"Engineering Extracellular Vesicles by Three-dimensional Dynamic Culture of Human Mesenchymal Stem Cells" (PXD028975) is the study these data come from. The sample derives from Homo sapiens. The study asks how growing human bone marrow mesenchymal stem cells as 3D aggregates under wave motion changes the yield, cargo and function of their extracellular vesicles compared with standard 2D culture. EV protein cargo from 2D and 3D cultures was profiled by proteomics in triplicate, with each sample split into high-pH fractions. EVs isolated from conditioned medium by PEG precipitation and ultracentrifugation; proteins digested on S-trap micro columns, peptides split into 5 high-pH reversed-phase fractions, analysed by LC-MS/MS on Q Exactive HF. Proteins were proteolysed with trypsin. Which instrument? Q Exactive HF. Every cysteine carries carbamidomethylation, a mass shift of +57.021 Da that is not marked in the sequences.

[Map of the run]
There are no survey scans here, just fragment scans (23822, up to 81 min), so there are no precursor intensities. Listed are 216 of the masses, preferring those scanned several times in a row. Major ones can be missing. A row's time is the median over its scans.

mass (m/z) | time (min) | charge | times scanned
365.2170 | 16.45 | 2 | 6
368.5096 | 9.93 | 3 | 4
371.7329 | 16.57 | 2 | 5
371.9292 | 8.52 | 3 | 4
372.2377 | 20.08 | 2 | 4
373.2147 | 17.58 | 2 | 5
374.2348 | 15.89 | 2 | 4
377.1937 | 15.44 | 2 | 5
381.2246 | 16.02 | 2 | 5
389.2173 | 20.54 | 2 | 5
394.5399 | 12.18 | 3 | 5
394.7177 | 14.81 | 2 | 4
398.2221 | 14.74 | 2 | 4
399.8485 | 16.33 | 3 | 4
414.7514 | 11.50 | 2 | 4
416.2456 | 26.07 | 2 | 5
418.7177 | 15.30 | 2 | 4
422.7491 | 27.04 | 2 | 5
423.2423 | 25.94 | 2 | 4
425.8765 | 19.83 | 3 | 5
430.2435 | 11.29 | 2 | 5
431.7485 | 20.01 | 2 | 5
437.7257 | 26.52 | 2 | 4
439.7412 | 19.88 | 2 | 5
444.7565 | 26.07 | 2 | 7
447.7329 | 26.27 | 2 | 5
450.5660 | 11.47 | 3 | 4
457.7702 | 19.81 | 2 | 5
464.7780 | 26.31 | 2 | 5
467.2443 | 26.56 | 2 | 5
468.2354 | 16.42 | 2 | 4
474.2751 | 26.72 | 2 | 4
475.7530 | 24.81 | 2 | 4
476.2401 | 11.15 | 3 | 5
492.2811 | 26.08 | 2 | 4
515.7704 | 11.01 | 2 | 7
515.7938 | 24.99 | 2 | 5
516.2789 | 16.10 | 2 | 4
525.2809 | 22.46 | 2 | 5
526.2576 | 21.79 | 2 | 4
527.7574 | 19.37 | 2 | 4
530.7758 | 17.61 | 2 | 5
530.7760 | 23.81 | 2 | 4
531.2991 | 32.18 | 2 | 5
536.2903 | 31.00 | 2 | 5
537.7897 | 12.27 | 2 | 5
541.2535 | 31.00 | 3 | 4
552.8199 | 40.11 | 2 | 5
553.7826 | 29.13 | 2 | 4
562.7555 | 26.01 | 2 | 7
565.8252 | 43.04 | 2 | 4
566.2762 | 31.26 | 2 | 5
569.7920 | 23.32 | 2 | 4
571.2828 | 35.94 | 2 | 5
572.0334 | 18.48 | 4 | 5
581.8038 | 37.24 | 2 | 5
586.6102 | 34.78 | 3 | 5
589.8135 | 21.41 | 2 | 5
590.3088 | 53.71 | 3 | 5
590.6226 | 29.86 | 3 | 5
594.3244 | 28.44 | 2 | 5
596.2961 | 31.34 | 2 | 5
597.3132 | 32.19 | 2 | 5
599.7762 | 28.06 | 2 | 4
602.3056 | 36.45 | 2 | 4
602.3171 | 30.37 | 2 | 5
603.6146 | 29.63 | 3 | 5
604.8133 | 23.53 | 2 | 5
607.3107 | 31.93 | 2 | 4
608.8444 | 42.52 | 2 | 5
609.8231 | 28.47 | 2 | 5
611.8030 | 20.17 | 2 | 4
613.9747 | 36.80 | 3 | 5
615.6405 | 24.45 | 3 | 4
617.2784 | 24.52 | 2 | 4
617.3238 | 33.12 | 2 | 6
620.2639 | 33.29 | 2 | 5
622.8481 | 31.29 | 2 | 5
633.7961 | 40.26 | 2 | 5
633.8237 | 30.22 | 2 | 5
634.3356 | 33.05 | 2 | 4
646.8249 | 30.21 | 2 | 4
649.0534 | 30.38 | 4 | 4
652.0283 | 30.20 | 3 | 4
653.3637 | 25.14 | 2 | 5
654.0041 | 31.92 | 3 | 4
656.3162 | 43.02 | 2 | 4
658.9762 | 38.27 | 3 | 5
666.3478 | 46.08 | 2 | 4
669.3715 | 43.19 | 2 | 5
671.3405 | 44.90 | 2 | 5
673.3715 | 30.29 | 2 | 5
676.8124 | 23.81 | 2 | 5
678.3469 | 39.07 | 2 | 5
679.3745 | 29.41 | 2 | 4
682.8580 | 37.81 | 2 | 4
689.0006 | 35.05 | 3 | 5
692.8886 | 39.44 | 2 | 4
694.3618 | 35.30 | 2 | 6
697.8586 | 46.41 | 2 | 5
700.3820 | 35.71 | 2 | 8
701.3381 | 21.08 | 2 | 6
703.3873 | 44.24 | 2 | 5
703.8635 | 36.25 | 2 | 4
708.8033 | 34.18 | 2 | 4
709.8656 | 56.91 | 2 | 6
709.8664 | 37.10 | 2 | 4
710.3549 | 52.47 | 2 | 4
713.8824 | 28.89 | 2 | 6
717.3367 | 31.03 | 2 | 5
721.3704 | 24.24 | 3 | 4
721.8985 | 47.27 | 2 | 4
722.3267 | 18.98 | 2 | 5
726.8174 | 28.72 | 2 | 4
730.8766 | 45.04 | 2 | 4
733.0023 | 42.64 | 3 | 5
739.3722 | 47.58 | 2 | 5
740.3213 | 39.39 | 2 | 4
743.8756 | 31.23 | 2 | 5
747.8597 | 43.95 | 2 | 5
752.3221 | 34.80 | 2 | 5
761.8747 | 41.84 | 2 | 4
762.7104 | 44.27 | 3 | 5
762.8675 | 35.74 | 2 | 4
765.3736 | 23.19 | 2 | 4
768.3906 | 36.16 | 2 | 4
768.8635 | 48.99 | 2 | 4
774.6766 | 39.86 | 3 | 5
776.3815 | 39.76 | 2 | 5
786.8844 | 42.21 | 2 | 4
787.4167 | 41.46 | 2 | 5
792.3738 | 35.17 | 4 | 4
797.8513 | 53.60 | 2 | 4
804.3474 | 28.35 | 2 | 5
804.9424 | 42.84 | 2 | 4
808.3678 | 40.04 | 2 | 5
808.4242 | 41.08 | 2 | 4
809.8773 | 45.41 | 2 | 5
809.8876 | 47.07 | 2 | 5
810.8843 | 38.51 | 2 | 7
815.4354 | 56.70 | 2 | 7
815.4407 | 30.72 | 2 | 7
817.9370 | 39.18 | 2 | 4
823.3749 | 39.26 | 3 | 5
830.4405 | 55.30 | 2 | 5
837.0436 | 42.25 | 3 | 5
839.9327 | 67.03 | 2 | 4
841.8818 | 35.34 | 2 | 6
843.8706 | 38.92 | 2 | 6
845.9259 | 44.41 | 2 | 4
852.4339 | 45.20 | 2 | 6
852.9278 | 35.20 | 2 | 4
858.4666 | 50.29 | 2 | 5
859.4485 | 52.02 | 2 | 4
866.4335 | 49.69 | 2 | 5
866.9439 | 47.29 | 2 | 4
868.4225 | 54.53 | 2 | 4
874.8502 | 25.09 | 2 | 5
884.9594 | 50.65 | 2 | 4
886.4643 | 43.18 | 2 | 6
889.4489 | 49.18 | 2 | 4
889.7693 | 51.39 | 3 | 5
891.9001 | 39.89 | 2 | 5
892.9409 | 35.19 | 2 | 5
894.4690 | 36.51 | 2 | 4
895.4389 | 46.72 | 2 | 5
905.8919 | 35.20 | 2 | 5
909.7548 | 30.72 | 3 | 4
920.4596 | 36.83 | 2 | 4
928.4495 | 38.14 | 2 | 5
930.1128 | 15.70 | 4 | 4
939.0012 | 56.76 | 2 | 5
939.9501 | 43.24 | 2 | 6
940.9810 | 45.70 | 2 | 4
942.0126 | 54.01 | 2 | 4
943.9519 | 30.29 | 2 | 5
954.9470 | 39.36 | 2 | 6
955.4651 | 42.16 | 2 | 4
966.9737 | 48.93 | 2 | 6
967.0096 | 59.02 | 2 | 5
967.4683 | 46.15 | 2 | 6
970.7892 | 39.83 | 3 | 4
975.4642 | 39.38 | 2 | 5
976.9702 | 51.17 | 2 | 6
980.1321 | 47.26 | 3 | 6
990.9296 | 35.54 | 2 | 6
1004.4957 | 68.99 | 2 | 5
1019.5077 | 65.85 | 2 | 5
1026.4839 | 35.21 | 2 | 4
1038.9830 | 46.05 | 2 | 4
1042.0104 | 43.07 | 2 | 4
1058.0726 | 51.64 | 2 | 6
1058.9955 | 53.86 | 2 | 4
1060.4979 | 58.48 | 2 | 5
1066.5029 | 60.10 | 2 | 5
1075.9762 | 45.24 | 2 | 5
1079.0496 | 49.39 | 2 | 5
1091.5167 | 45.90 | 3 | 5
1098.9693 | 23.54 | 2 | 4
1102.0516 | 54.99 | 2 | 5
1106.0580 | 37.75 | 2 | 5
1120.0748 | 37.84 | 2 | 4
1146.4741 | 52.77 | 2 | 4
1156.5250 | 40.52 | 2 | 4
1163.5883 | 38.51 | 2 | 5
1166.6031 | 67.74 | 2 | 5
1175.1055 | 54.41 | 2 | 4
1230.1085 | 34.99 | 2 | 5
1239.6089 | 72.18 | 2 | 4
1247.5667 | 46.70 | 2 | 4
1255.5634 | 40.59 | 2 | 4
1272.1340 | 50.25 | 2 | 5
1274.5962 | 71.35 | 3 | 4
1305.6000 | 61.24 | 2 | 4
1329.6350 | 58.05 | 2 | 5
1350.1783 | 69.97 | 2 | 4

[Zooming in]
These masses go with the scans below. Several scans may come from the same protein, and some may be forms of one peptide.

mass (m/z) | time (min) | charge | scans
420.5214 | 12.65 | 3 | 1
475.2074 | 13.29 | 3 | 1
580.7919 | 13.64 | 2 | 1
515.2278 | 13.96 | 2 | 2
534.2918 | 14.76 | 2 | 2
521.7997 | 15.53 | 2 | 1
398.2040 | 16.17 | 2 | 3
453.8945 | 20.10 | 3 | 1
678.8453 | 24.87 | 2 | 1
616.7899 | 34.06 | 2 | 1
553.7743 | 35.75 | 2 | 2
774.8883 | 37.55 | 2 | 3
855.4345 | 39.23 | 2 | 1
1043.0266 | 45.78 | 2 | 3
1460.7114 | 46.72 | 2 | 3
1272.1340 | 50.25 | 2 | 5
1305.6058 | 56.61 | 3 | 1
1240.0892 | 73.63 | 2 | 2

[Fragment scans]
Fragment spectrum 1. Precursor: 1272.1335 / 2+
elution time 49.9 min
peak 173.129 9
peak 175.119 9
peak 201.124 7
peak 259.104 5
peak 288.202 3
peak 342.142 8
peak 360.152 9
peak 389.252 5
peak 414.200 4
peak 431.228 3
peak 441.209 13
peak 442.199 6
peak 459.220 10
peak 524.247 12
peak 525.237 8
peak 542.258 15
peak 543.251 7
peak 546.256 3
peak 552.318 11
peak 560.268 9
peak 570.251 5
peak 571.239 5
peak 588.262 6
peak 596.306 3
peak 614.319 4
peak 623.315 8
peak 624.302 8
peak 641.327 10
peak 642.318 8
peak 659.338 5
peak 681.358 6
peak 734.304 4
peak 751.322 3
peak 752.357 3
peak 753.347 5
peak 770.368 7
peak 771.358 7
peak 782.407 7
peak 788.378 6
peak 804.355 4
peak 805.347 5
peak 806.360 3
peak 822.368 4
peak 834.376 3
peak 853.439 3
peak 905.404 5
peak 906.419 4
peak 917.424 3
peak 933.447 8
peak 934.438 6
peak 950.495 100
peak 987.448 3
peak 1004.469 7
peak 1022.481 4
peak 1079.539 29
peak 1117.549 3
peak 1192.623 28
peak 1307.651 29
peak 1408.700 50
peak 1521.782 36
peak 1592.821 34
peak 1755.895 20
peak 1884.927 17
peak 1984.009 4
Candidate peptides:
1. TVSGNTVEYALTDLEPATEYTLR (0.99)
Protein: Tenascin (TNC, P24821)
Assignments:
- 173.13: a2
- 175.12: y1
- 201.12: b2
- 259.10: internal-SGN
- 288.20: y2
- 360.15: internal-SGNT
- 389.25: y3
- 431.23: a5
- 441.21: b5-H2O
- 442.20: b5-NH3
- 459.22: b5
- 542.26: b6-H2O
- 552.32: y4
- 560.27: b6
- 641.33: b7-H2O
- 659.34: b7
- 681.36: y5
- 770.37: b8-H2O
- 771.36: b8-NH3
- 782.41: y6
- 788.38: b8
- 853.44: y7
- 950.50: y8
- 1004.47: b10-H2O
- 1022.48: b10
- 1079.54: y9
- 1117.55: b11-H2O
- 1192.62: y10
- 1307.65: y11
- 1408.70: y12
- 1521.78: y13
- 1592.82: y14
- 1755.90: y15
- 1884.93: y16
- 1984.01: y17

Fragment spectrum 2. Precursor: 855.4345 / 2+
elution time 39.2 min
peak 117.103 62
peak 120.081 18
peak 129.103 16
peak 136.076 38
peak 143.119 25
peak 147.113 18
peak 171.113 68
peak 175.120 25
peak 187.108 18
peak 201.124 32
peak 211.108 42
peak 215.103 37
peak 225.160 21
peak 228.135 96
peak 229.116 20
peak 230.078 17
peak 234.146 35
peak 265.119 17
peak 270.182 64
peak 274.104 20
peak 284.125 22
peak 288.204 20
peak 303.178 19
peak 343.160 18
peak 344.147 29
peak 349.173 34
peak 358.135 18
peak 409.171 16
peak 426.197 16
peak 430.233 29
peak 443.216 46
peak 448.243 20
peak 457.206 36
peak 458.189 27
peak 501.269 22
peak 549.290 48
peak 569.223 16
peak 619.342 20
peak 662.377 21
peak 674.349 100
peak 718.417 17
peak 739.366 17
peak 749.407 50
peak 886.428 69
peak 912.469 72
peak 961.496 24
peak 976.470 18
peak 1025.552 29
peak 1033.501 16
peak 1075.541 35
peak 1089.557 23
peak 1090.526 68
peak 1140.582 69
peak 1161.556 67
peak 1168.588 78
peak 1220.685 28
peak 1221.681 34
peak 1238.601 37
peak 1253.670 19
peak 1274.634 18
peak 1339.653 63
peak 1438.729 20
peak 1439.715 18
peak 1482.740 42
Candidate peptides:
1. VQNDIDIYSLTVDSK (0.99)
Protein: Inter-alpha-trypsin inhibitor heavy chain H4 (ITIH4, Q3T052, Bos taurus), a common contaminant
Assignments:
- 129.10: y1-H2O
- 136.08: imm Y
- 147.11: y1
- 211.11: b2-NH3
- 228.14: b2
- 234.15: y2
- 343.16: internal-NDI
- 344.15: internal-DID
- 349.17: y3
- 358.14: internal-QND
- 430.23: y4-H2O
- 448.24: y4
- 457.21: b4
- 458.19: internal-NDID
- 549.29: y5
- 662.38: y6
- 749.41: y7
- 912.47: y8
- 1025.55: y9
- 1140.58: y10
- 1253.67: y11
- 1482.74: y13

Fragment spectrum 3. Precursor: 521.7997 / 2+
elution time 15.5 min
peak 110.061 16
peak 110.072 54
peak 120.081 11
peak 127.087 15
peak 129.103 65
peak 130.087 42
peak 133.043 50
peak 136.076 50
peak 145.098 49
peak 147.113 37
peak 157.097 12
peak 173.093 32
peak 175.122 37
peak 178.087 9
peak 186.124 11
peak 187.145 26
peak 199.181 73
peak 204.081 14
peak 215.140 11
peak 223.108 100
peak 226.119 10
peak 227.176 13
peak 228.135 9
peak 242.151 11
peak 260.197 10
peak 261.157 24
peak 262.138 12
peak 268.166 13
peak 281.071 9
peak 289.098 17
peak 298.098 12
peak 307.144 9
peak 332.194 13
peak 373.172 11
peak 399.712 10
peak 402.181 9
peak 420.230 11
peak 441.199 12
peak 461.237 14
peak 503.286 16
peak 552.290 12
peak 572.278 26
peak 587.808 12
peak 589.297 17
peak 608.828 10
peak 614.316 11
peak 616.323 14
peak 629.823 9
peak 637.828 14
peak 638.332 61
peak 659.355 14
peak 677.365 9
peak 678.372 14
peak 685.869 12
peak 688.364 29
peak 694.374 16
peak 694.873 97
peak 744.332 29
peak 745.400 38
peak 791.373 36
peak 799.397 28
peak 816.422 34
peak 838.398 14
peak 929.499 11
Candidate peptides:
1. IIQVQEANK (0.99)
Protein: Tenascin (TNC, P24821)
Assignments:
- 129.10: y1-H2O
- 130.09: y1-NH3
- 147.11: y1
- 199.18: a2
- 227.18: b2
- 261.16: y2
- 332.19: y3
- 399.71: y7-H2O++
- 461.24: y4
- 589.30: y5
- 688.36: y6
- 694.37: b6-NH3
- 799.40: y7-NH3
- 816.42: y7
- 929.50: y8

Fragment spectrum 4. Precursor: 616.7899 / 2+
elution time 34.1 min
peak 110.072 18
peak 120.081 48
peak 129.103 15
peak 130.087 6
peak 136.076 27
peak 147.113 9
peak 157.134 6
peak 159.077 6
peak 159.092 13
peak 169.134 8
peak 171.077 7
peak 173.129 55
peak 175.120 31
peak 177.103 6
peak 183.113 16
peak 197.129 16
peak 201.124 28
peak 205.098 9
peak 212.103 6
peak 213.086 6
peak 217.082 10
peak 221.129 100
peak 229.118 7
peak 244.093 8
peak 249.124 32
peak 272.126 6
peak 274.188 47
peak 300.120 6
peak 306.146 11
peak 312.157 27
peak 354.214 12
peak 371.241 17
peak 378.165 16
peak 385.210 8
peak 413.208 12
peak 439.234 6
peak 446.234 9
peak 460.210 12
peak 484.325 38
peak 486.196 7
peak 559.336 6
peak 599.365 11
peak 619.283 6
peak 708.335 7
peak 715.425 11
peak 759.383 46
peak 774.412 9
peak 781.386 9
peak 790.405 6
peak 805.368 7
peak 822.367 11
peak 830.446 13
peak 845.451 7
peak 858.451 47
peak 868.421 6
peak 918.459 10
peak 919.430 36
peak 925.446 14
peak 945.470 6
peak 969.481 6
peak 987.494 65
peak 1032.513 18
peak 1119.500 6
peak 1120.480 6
Candidate peptides:
1. IANEWEEWR (0.90)
Protein: EVI5-like protein (EVI5L, Q96CN4)
Assignments:
- 157.13: a2
- 159.09: imm W
- 175.12: y1
- 619.28: y4
- 805.37: y5
- 1119.50: y8

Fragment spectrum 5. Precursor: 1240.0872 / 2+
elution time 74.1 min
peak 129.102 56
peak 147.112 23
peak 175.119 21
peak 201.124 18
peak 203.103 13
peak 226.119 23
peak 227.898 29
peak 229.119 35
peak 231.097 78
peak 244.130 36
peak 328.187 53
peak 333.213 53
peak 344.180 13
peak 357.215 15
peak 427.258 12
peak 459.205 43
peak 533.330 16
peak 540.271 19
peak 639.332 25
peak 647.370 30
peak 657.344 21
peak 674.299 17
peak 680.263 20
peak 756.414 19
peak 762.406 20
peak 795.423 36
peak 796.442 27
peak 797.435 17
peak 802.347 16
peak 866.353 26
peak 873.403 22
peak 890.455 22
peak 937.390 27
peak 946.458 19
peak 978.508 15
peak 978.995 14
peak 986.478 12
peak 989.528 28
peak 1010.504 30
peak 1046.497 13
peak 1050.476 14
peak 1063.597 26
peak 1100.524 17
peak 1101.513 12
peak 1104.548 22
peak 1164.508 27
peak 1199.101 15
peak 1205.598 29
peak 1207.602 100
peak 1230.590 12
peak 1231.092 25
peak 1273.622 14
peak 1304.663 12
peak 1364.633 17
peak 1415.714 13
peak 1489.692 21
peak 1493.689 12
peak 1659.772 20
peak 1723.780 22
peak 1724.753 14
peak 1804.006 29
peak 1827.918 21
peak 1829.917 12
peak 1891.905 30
Candidate peptides:
1. DLVVTEVTEETVNLAWDNEM[Oxidation]R (0.99)
Protein: Tenascin (TNC, P24821)
Assignments:
- 175.12: y1
- 201.12: a2
- 229.12: b2
- 328.19: b3
- 427.26: b4
- 639.33: b6-H2O
- 657.34: b6
- 674.30: y11-NH3++
- 680.26: y5
- 756.41: b7
- 802.35: y6-CH4SO
- 866.35: y6
- 937.39: y7
- 986.48: y8-CH4SO
- 1050.48: y8
- 1164.51: y9
- 1231.09: prec-H2O++
- 1364.63: y11
- 1493.69: y12
- 1659.77: y14-CH4SO
- 1723.78: y14

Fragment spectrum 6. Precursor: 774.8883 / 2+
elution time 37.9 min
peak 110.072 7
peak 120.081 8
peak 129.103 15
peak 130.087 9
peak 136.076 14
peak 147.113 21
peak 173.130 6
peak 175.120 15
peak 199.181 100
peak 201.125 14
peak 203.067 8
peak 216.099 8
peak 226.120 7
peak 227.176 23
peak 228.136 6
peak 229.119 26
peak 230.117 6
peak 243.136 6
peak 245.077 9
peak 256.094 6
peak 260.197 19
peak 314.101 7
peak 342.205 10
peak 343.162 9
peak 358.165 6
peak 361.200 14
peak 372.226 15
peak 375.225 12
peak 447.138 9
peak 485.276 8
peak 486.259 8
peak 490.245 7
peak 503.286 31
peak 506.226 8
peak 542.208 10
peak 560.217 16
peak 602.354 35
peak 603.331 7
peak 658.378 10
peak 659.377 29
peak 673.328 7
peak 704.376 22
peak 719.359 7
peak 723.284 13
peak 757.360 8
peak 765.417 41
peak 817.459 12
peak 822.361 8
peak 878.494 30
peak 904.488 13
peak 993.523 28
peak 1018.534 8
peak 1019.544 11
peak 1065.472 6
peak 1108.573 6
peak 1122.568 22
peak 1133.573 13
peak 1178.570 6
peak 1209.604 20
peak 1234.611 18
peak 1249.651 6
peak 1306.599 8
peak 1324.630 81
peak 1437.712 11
Candidate peptides:
1. VSQTDNSITLEWR (0.90)
Protein: Tenascin (TNC, P24821)
Assignments:
- 175.12: y1
- 361.20: y2
- 490.25: y3
- 603.33: y4
- 673.33: y11-NH3++
- 704.38: y5
- 817.46: y6
- 904.49: y7
- 1018.53: y8
- 1133.57: y9
- 1234.61: y10

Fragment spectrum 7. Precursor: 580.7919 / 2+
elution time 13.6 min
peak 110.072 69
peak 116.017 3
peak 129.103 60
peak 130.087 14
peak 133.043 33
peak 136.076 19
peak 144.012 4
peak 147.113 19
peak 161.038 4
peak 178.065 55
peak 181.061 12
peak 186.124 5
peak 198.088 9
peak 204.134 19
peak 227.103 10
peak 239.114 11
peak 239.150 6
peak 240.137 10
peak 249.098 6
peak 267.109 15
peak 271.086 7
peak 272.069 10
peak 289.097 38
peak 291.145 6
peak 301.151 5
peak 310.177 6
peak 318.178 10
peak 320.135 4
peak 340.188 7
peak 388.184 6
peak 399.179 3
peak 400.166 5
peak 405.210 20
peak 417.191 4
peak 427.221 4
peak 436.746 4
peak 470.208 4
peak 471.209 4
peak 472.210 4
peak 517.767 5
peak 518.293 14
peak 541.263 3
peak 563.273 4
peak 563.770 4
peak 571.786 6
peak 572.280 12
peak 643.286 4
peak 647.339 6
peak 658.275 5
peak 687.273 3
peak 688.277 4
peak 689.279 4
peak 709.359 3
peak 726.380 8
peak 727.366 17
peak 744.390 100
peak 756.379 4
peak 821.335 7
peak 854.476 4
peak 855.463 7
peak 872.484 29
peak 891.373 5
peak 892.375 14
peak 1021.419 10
Candidate peptides: not identified

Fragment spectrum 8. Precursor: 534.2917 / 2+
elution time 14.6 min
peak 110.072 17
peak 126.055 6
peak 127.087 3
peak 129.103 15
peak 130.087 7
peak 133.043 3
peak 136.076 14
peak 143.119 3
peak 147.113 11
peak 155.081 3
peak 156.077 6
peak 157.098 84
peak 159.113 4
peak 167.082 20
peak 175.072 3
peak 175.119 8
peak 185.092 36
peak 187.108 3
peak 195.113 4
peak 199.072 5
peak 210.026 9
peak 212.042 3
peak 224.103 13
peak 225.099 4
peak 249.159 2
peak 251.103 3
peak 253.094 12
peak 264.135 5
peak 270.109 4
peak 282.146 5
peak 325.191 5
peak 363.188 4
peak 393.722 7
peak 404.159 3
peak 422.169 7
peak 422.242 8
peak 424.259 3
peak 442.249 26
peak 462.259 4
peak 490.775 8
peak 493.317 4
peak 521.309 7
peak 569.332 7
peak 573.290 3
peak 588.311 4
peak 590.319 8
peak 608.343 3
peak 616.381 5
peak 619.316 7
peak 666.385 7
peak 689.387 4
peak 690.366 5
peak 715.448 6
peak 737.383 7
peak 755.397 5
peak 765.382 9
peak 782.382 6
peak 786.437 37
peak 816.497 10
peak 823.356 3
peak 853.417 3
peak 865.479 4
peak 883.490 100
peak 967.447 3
Candidate peptides:
1. SPPPVQVSEK (0.99)
Protein: Sushi, von Willebrand factor type A, EGF and pentraxin domain-containing protein 1 (SVEP1, Q4LDE5)
Assignments:
- 129.10: y1-H2O
- 130.09: y1-NH3
- 147.11: y1
- 157.10: a2
- 159.11: internal-VS-CO
- 167.08: b2-H2O
- 185.09: b2
- 187.11: internal-VS
- 195.11: internal-PP
- 264.14: b3-H2O
- 282.15: b3
- 325.19: internal-PVQ
- 363.19: y3
- 393.72: y7++
- 422.24: internal-PPVQ
- 424.26: internal-PVQV
- 442.25: y8++
- 462.26: y4
- 490.78: y9++
- 521.31: internal-PPVQV
- 573.29: y5-NH3
- 588.31: b6-H2O
- 590.32: y5
- 608.34: internal-PPVQVS
- 689.39: y6
- 786.44: y7
- 865.48: y8-H2O
- 883.49: y8

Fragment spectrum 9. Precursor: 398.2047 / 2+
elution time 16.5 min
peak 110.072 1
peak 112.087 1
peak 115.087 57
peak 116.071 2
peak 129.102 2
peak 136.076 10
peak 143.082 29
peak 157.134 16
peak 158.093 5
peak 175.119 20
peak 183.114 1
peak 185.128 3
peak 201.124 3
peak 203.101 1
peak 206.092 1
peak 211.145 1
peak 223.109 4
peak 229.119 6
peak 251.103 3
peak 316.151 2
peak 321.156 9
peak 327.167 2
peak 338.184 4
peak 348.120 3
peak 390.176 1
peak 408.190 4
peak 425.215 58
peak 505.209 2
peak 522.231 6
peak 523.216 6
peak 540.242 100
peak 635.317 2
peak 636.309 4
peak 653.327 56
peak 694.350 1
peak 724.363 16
Candidate peptides:
1. AAIDSYR (0.99)
Protein: Tenascin (TNC, P24821)
Assignments:
- 112.09: imm R-NH3
- 115.09: a2
- 136.08: imm Y
- 143.08: b2
- 157.13: internal-AI-CO
- 158.09: y1-NH3
- 175.12: y1
- 185.13: internal-AI
- 201.12: internal-ID-CO
- 223.11: internal-SY-CO
- 229.12: internal-ID
- 251.10: internal-SY
- 316.15: internal-IDS
- 321.16: y2-NH3
- 327.17: y5++
- 338.18: y2
- 408.19: y3-NH3
- 425.22: y3
- 522.23: y4-H2O
- 523.22: y4-NH3
- 540.24: y4
- 635.32: y5-H2O
- 653.33: y5
- 724.36: y6

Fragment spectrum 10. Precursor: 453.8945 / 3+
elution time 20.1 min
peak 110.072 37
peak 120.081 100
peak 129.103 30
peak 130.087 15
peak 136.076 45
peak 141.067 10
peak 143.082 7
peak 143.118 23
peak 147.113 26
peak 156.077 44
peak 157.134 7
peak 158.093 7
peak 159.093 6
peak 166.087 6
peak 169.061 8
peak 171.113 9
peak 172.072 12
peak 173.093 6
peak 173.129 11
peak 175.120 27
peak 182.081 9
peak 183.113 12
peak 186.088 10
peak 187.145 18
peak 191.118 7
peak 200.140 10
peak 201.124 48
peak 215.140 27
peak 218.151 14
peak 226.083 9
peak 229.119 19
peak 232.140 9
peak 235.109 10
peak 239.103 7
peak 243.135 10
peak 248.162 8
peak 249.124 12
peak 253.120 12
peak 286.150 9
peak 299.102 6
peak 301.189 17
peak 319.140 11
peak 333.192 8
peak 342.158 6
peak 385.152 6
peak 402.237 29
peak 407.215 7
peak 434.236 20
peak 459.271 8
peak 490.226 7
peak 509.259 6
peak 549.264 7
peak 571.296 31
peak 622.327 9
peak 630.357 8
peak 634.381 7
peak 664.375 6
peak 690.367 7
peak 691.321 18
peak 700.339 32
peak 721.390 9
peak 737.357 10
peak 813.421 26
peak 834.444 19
Candidate peptides:
1. VENGFLEHTTGR (0.99)
Protein: Sushi, von Willebrand factor type A, EGF and pentraxin domain-containing protein 1 (SVEP1, Q4LDE5)
Assignments:
- 110.07: imm H
- 120.08: imm F
- 158.09: y1-NH3
- 175.12: y1
- 201.12: a2
- 229.12: b2
- 232.14: y2
- 286.15: y5++
- 319.14: internal-NGF
- 333.19: y3
- 342.16: y6-NH3++
- 407.22: y7++
- 434.24: y4
- 509.26: y9++
- 571.30: y5
- 700.34: y6
- 813.42: y7

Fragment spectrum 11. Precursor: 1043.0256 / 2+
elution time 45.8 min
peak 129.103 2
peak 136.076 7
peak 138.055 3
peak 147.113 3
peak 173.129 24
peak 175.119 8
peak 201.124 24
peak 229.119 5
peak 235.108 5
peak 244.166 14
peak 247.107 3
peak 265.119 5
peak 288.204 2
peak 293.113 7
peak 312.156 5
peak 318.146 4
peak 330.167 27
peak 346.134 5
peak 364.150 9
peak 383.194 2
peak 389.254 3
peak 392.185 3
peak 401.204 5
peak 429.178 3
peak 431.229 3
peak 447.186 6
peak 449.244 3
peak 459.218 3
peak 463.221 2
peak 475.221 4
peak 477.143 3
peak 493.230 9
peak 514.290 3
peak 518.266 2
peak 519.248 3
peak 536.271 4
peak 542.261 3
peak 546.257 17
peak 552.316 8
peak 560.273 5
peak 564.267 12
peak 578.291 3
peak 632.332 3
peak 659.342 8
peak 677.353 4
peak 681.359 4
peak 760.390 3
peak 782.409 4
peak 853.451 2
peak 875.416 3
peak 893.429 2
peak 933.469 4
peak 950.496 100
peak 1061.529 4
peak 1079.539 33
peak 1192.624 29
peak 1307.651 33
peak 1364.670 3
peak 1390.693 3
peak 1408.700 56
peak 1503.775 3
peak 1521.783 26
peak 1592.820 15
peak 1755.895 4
Relative to scan 1, this peptide measures about 458.22 Da lighter. Shared peaks include that scan's y8, y9, y10, y11, y12, y13, y14 and y15. Shifted by that mass: scan 1's b8 to 330.17 (b3 here), b10 to 564.27 (b5 here).
Candidate peptides:
1. TVEYALTDLEPATEYTLR (0.99)
Protein: Tenascin (TNC, P24821)
Assignments:
- 136.08: imm Y
- 173.13: a2
- 175.12: y1
- 201.12: b2
- 229.12: internal-VE
- 235.11: internal-YA
- 247.11: internal-YT-H2O
- 265.12: internal-YT
- 288.20: y2
- 293.11: internal-EY
- 312.16: b3-H2O
- 330.17: b3
- 364.15: internal-EYA
- 389.25: y3
- 392.19: internal-VEY
- 401.20: internal-ALTD
- 449.24: internal-YALT
- 463.22: internal-VEYA
- 475.22: b4-H2O
- 493.23: b4
- 536.27: a5
- 546.26: b5-H2O
- 552.32: y4
- 564.27: b5
- 659.34: b6-H2O
- 677.35: b6
- 681.36: y5
- 760.39: b7-H2O
- 782.41: y6
- 853.45: y7
- 875.42: b8-H2O
- 893.43: b8
- 933.47: y8-NH3
- 950.50: y8
- 1061.53: y9-H2O
- 1079.54: y9
- 1192.62: y10
- 1307.65: y11
- 1390.69: y12-H2O
- 1408.70: y12
- 1503.78: y13-H2O
- 1521.78: y13
- 1592.82: y14
- 1755.90: y15

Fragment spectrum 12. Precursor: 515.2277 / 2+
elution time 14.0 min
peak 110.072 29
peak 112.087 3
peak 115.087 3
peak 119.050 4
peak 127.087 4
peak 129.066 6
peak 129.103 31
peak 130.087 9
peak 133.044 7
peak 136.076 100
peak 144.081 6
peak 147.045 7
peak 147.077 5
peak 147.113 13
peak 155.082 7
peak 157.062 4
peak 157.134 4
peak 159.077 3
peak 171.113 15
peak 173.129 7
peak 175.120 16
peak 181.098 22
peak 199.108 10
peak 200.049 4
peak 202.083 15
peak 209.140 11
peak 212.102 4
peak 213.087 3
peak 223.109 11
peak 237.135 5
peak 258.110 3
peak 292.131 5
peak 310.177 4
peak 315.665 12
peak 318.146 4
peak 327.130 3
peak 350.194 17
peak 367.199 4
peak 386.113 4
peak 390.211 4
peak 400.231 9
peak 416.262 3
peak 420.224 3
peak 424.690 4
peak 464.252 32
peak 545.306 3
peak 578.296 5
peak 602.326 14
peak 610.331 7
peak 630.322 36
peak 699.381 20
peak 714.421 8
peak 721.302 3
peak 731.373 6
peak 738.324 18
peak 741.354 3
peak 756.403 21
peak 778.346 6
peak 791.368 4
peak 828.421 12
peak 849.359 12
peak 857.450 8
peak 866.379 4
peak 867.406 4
Candidate peptides:
1. YQCNPGYK (0.99)
Protein: Sushi, von Willebrand factor type A, EGF and pentraxin domain-containing protein 1 (SVEP1, Q4LDE5)
Assignments:
- 129.10: y1-H2O
- 130.09: y1-NH3
- 133.04: imm C(cam)
- 136.08: imm Y
- 147.11: y1
- 292.13: b2
- 310.18: y2
- 318.15: internal-PGY
- 367.20: y3
- 464.25: y4
- 578.30: y5
- 721.30: y6-NH3
- 738.32: y6
- 849.36: y7-NH3
- 866.38: y7

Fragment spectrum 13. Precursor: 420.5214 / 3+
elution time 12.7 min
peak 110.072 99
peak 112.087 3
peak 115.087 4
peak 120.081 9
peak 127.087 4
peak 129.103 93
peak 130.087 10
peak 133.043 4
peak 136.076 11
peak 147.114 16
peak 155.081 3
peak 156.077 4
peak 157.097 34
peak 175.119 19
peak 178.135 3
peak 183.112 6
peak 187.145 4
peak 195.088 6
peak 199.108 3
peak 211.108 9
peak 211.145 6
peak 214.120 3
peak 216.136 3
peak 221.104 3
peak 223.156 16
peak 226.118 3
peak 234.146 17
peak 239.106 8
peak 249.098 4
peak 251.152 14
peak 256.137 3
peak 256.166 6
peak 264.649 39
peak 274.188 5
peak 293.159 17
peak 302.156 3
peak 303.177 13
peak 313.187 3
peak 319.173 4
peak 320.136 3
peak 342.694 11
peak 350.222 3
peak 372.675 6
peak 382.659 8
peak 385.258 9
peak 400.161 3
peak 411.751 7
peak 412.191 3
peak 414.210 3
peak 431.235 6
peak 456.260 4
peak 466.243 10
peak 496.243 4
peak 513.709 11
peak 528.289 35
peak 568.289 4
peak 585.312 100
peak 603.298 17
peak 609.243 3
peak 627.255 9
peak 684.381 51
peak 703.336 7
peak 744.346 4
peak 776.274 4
Candidate peptides:
1. HICSEHFDSK (0.70)
Protein: 26S proteasome non-ATPase regulatory subunit 2 (PSMD2, Q13200), if the peptide is right
Assignments:
- 110.07: imm H
- 120.08: imm F
- 129.10: y1-H2O
- 130.09: y1-NH3
- 133.04: imm C(cam)
- 147.11: y1
- 216.14: y2-H2O
- 223.16: a2
- 234.15: y2
- 251.15: b2
- 372.68: y6-H2O++
- 382.66: b6++
- 400.16: internal-HFD
- 496.24: y4
- 513.71: b8++
- 609.24: b5-H2O
- 627.26: b5

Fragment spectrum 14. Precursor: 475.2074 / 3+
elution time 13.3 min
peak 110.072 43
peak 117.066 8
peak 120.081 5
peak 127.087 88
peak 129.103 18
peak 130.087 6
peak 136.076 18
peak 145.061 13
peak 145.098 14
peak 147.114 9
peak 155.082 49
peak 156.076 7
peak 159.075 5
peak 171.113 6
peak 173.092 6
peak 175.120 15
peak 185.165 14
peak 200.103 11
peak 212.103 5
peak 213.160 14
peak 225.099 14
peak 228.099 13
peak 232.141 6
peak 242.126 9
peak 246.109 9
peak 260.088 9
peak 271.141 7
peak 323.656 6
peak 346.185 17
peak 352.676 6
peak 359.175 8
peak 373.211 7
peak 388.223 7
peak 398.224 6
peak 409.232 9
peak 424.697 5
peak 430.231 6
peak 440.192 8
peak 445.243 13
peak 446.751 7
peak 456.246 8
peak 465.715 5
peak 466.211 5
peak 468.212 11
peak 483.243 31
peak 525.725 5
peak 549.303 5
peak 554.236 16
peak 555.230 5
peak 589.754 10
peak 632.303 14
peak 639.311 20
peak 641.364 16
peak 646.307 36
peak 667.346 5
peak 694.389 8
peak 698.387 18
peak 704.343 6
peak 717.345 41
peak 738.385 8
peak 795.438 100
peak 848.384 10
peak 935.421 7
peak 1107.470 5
Candidate peptides:
1. SGTAGDSMAYHNGR (0.99)
Protein: Tenascin (TNC, P24821)
Assignments:
- 110.07: imm H
- 117.07: a2
- 136.08: imm Y
- 145.06: b2
- 175.12: y1
- 228.10: b3-H2O
- 232.14: y2
- 242.13: y4++
- 246.11: b3
- 260.09: internal-GDS
- 323.66: y5++
- 346.19: y3
- 359.18: y6++
- 424.70: y7++
- 466.21: y4-NH3
- 468.21: y8++
- 483.24: y4
- 525.73: y9++
- 554.24: y10++
- 589.75: y11++
- 646.31: y5
- 717.35: y6
- 848.38: y7
- 935.42: y8
- 1107.47: y10

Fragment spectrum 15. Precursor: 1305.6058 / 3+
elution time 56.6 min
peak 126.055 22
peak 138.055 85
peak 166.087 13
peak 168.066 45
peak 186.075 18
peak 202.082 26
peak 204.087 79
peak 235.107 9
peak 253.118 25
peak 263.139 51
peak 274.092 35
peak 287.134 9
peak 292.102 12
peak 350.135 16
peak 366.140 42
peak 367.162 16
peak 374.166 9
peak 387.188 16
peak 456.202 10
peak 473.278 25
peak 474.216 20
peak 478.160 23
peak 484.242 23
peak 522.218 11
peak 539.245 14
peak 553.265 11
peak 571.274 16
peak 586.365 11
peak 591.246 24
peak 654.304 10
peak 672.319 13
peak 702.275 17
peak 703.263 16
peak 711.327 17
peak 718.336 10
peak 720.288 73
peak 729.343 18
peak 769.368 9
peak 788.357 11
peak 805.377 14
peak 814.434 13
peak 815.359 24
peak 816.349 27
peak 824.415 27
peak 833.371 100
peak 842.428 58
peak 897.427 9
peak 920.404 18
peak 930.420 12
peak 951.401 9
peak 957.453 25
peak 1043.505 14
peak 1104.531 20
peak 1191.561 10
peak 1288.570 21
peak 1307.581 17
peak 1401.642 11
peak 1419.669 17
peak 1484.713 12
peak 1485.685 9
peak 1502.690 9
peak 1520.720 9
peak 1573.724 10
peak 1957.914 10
Candidate peptides:
1. EVLPAIRGYVHYFFGCRDCASHFEQMAAASMHR selected as M+1 (0.60)
Protein: Sulfhydryl oxidase 1 (QSOX1, O00391), if the peptide is right
Assignments:
- 654.30: y6-H2O
- 672.32: y6
- 1502.69: y13
- 1520.72: b25++
- 1573.72: y14

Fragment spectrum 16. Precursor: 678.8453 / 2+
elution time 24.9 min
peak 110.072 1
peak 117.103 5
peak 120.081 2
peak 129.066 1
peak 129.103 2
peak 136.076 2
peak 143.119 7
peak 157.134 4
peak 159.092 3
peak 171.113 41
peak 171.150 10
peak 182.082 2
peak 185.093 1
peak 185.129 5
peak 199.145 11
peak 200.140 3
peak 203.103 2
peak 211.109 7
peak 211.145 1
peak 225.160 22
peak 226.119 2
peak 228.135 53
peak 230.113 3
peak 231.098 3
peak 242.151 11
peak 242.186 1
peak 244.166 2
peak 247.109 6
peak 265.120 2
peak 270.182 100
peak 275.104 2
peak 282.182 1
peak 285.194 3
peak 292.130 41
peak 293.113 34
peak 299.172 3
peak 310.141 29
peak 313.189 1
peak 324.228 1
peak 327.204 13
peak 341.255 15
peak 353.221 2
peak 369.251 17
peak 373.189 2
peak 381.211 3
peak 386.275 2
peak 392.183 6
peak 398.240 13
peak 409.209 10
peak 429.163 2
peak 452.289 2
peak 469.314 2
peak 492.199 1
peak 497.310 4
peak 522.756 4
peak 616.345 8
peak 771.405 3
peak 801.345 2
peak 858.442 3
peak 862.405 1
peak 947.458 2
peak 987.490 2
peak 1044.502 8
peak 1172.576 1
Candidate peptides:
1. LAGAPSEDPQFPK (0.90)
Protein: Sulfhydryl oxidase 1 (QSOX1, O00391)
Assignments:
- 120.08: imm F
- 129.10: y1-H2O
- 157.13: a2
- 185.13: b2
- 242.15: b3
- 244.17: y2
- 285.19: a4
- 313.19: b4
- 522.76: y9++
- 616.35: y5
- 947.46: y8
- 1044.50: y9
- 1172.58: y11

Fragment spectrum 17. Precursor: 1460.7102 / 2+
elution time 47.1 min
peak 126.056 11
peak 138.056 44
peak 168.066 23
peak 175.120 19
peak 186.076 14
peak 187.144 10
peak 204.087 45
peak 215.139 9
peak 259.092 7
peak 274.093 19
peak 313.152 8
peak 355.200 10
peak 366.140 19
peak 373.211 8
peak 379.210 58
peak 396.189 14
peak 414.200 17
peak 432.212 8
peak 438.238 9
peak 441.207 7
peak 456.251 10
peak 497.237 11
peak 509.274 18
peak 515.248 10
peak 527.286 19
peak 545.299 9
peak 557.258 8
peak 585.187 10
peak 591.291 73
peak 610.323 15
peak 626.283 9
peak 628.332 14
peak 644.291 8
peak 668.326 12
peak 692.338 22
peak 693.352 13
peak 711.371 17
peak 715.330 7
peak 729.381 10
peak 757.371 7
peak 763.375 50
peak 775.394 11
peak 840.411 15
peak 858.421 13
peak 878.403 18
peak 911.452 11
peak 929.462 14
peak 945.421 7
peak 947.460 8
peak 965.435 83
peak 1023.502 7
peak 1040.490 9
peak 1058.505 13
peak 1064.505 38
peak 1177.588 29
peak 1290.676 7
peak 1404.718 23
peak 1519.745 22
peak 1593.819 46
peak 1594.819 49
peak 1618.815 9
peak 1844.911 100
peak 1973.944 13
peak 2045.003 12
Candidate peptides:
1. TISATATTEAEPEVDNLLVSDATPDGFR (0.99)
Protein: a variant or close relative of Tenascin (TNC, P24821)
Assignments:
- 175.12: y1
- 187.14: a2
- 215.14: b2
- 355.20: b4-H2O
- 373.21: b4
- 379.21: y3
- 456.25: b5-H2O
- 527.29: b6-H2O
- 545.30: b6
- 591.29: y5
- 628.33: b7-H2O
- 668.33: internal-PEVDNL
- 692.34: y6
- 729.38: b8-H2O
- 763.38: y7
- 858.42: b9-H2O
- 878.40: y8
- 929.46: b10-H2O
- 965.44: y9
- 1058.51: b11-H2O
- 1064.51: y10
- 1177.59: y11
- 1290.68: y12
- 1404.72: y13
- 1519.75: y14
- 1618.82: y15
- 1844.91: y17
- 1973.94: y18
- 2045.00: y19

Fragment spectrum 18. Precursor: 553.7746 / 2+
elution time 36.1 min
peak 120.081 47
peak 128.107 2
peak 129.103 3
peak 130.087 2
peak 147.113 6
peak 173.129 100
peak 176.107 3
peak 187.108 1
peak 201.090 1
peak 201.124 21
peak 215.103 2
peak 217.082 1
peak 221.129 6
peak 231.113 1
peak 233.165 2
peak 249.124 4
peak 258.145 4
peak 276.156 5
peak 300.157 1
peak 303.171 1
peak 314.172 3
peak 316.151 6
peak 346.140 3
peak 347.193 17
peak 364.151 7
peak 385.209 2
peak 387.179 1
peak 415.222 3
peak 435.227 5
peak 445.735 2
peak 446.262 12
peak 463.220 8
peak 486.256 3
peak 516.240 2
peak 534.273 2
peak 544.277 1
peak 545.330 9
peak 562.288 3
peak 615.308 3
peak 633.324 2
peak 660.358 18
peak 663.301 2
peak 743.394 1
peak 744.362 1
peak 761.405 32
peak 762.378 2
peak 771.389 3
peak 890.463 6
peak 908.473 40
Candidate peptides:
1. SLGDLEKDVM (0.65)
2. DTEELRSEK (0.10)
Protein: SWI/SNF-related matrix-associated actin-dependent regulator of chromatin subfamily A member 2 (SMARCA2, P51531), if the peptide is right
Assignments (first sequence):
- 173.13: a2
- 201.12: b2
- 249.12: y2
- 258.15: b3
- 346.14: y3-H2O
- 364.15: y3
- 486.26: b5
- 743.39: b7

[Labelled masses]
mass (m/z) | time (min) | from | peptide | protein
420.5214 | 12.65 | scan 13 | HICSEHFDSK (uncertain) | PSMD2, if the peptide is right
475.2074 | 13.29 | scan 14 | SGTAGDSMAYHNGR | TNC
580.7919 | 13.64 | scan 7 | unknown | -
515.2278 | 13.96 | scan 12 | YQCNPGYK | SVEP1
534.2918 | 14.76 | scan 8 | SPPPVQVSEK | SVEP1
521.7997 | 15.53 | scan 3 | IIQVQEANK | TNC
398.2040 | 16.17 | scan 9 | AAIDSYR | TNC
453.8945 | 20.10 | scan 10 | VENGFLEHTTGR | SVEP1
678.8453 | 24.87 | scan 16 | LAGAPSEDPQFPK | QSOX1
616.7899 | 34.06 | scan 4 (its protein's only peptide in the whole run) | IANEWEEWR | EVI5L (rests on one peptide)
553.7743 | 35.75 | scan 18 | SLGDLEKDVM (uncertain) | SMARCA2, if the peptide is right
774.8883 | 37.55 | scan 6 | VSQTDNSITLEWR | TNC
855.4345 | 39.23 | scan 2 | VQNDIDIYSLTVDSK | ITIH4 of Bos taurus, a contaminant
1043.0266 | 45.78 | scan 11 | TVEYALTDLEPATEYTLR | TNC
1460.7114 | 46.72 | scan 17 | TISATATTEAEPEVDNLLVSDATPDGFR | a variant or close relative of TNC
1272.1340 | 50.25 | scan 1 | TVSGNTVEYALTDLEPATEYTLR | TNC
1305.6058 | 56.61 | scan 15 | EVLPAIRGYVHYFFGCRDCASHFEQMAAASMHR selected as M+1 (uncertain) | QSOX1, if the peptide is right
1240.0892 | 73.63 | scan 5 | DLVVTEVTEETVNLAWDNEM[Oxidation]R | TNC

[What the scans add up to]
- Scans 1, 3, 5, 6, 9, 11, 14 and 17: 8 peptides of Tenascin (TNC, P24821) or of its close relatives.
- Scans 8, 10 and 12: 3 peptides of Sushi, von Willebrand factor type A, EGF and pentraxin domain-containing protein 1 (SVEP1, Q4LDE5). These scans cover residues 655-664, 2210-2221 and 2229-2236 of its 3571 residues.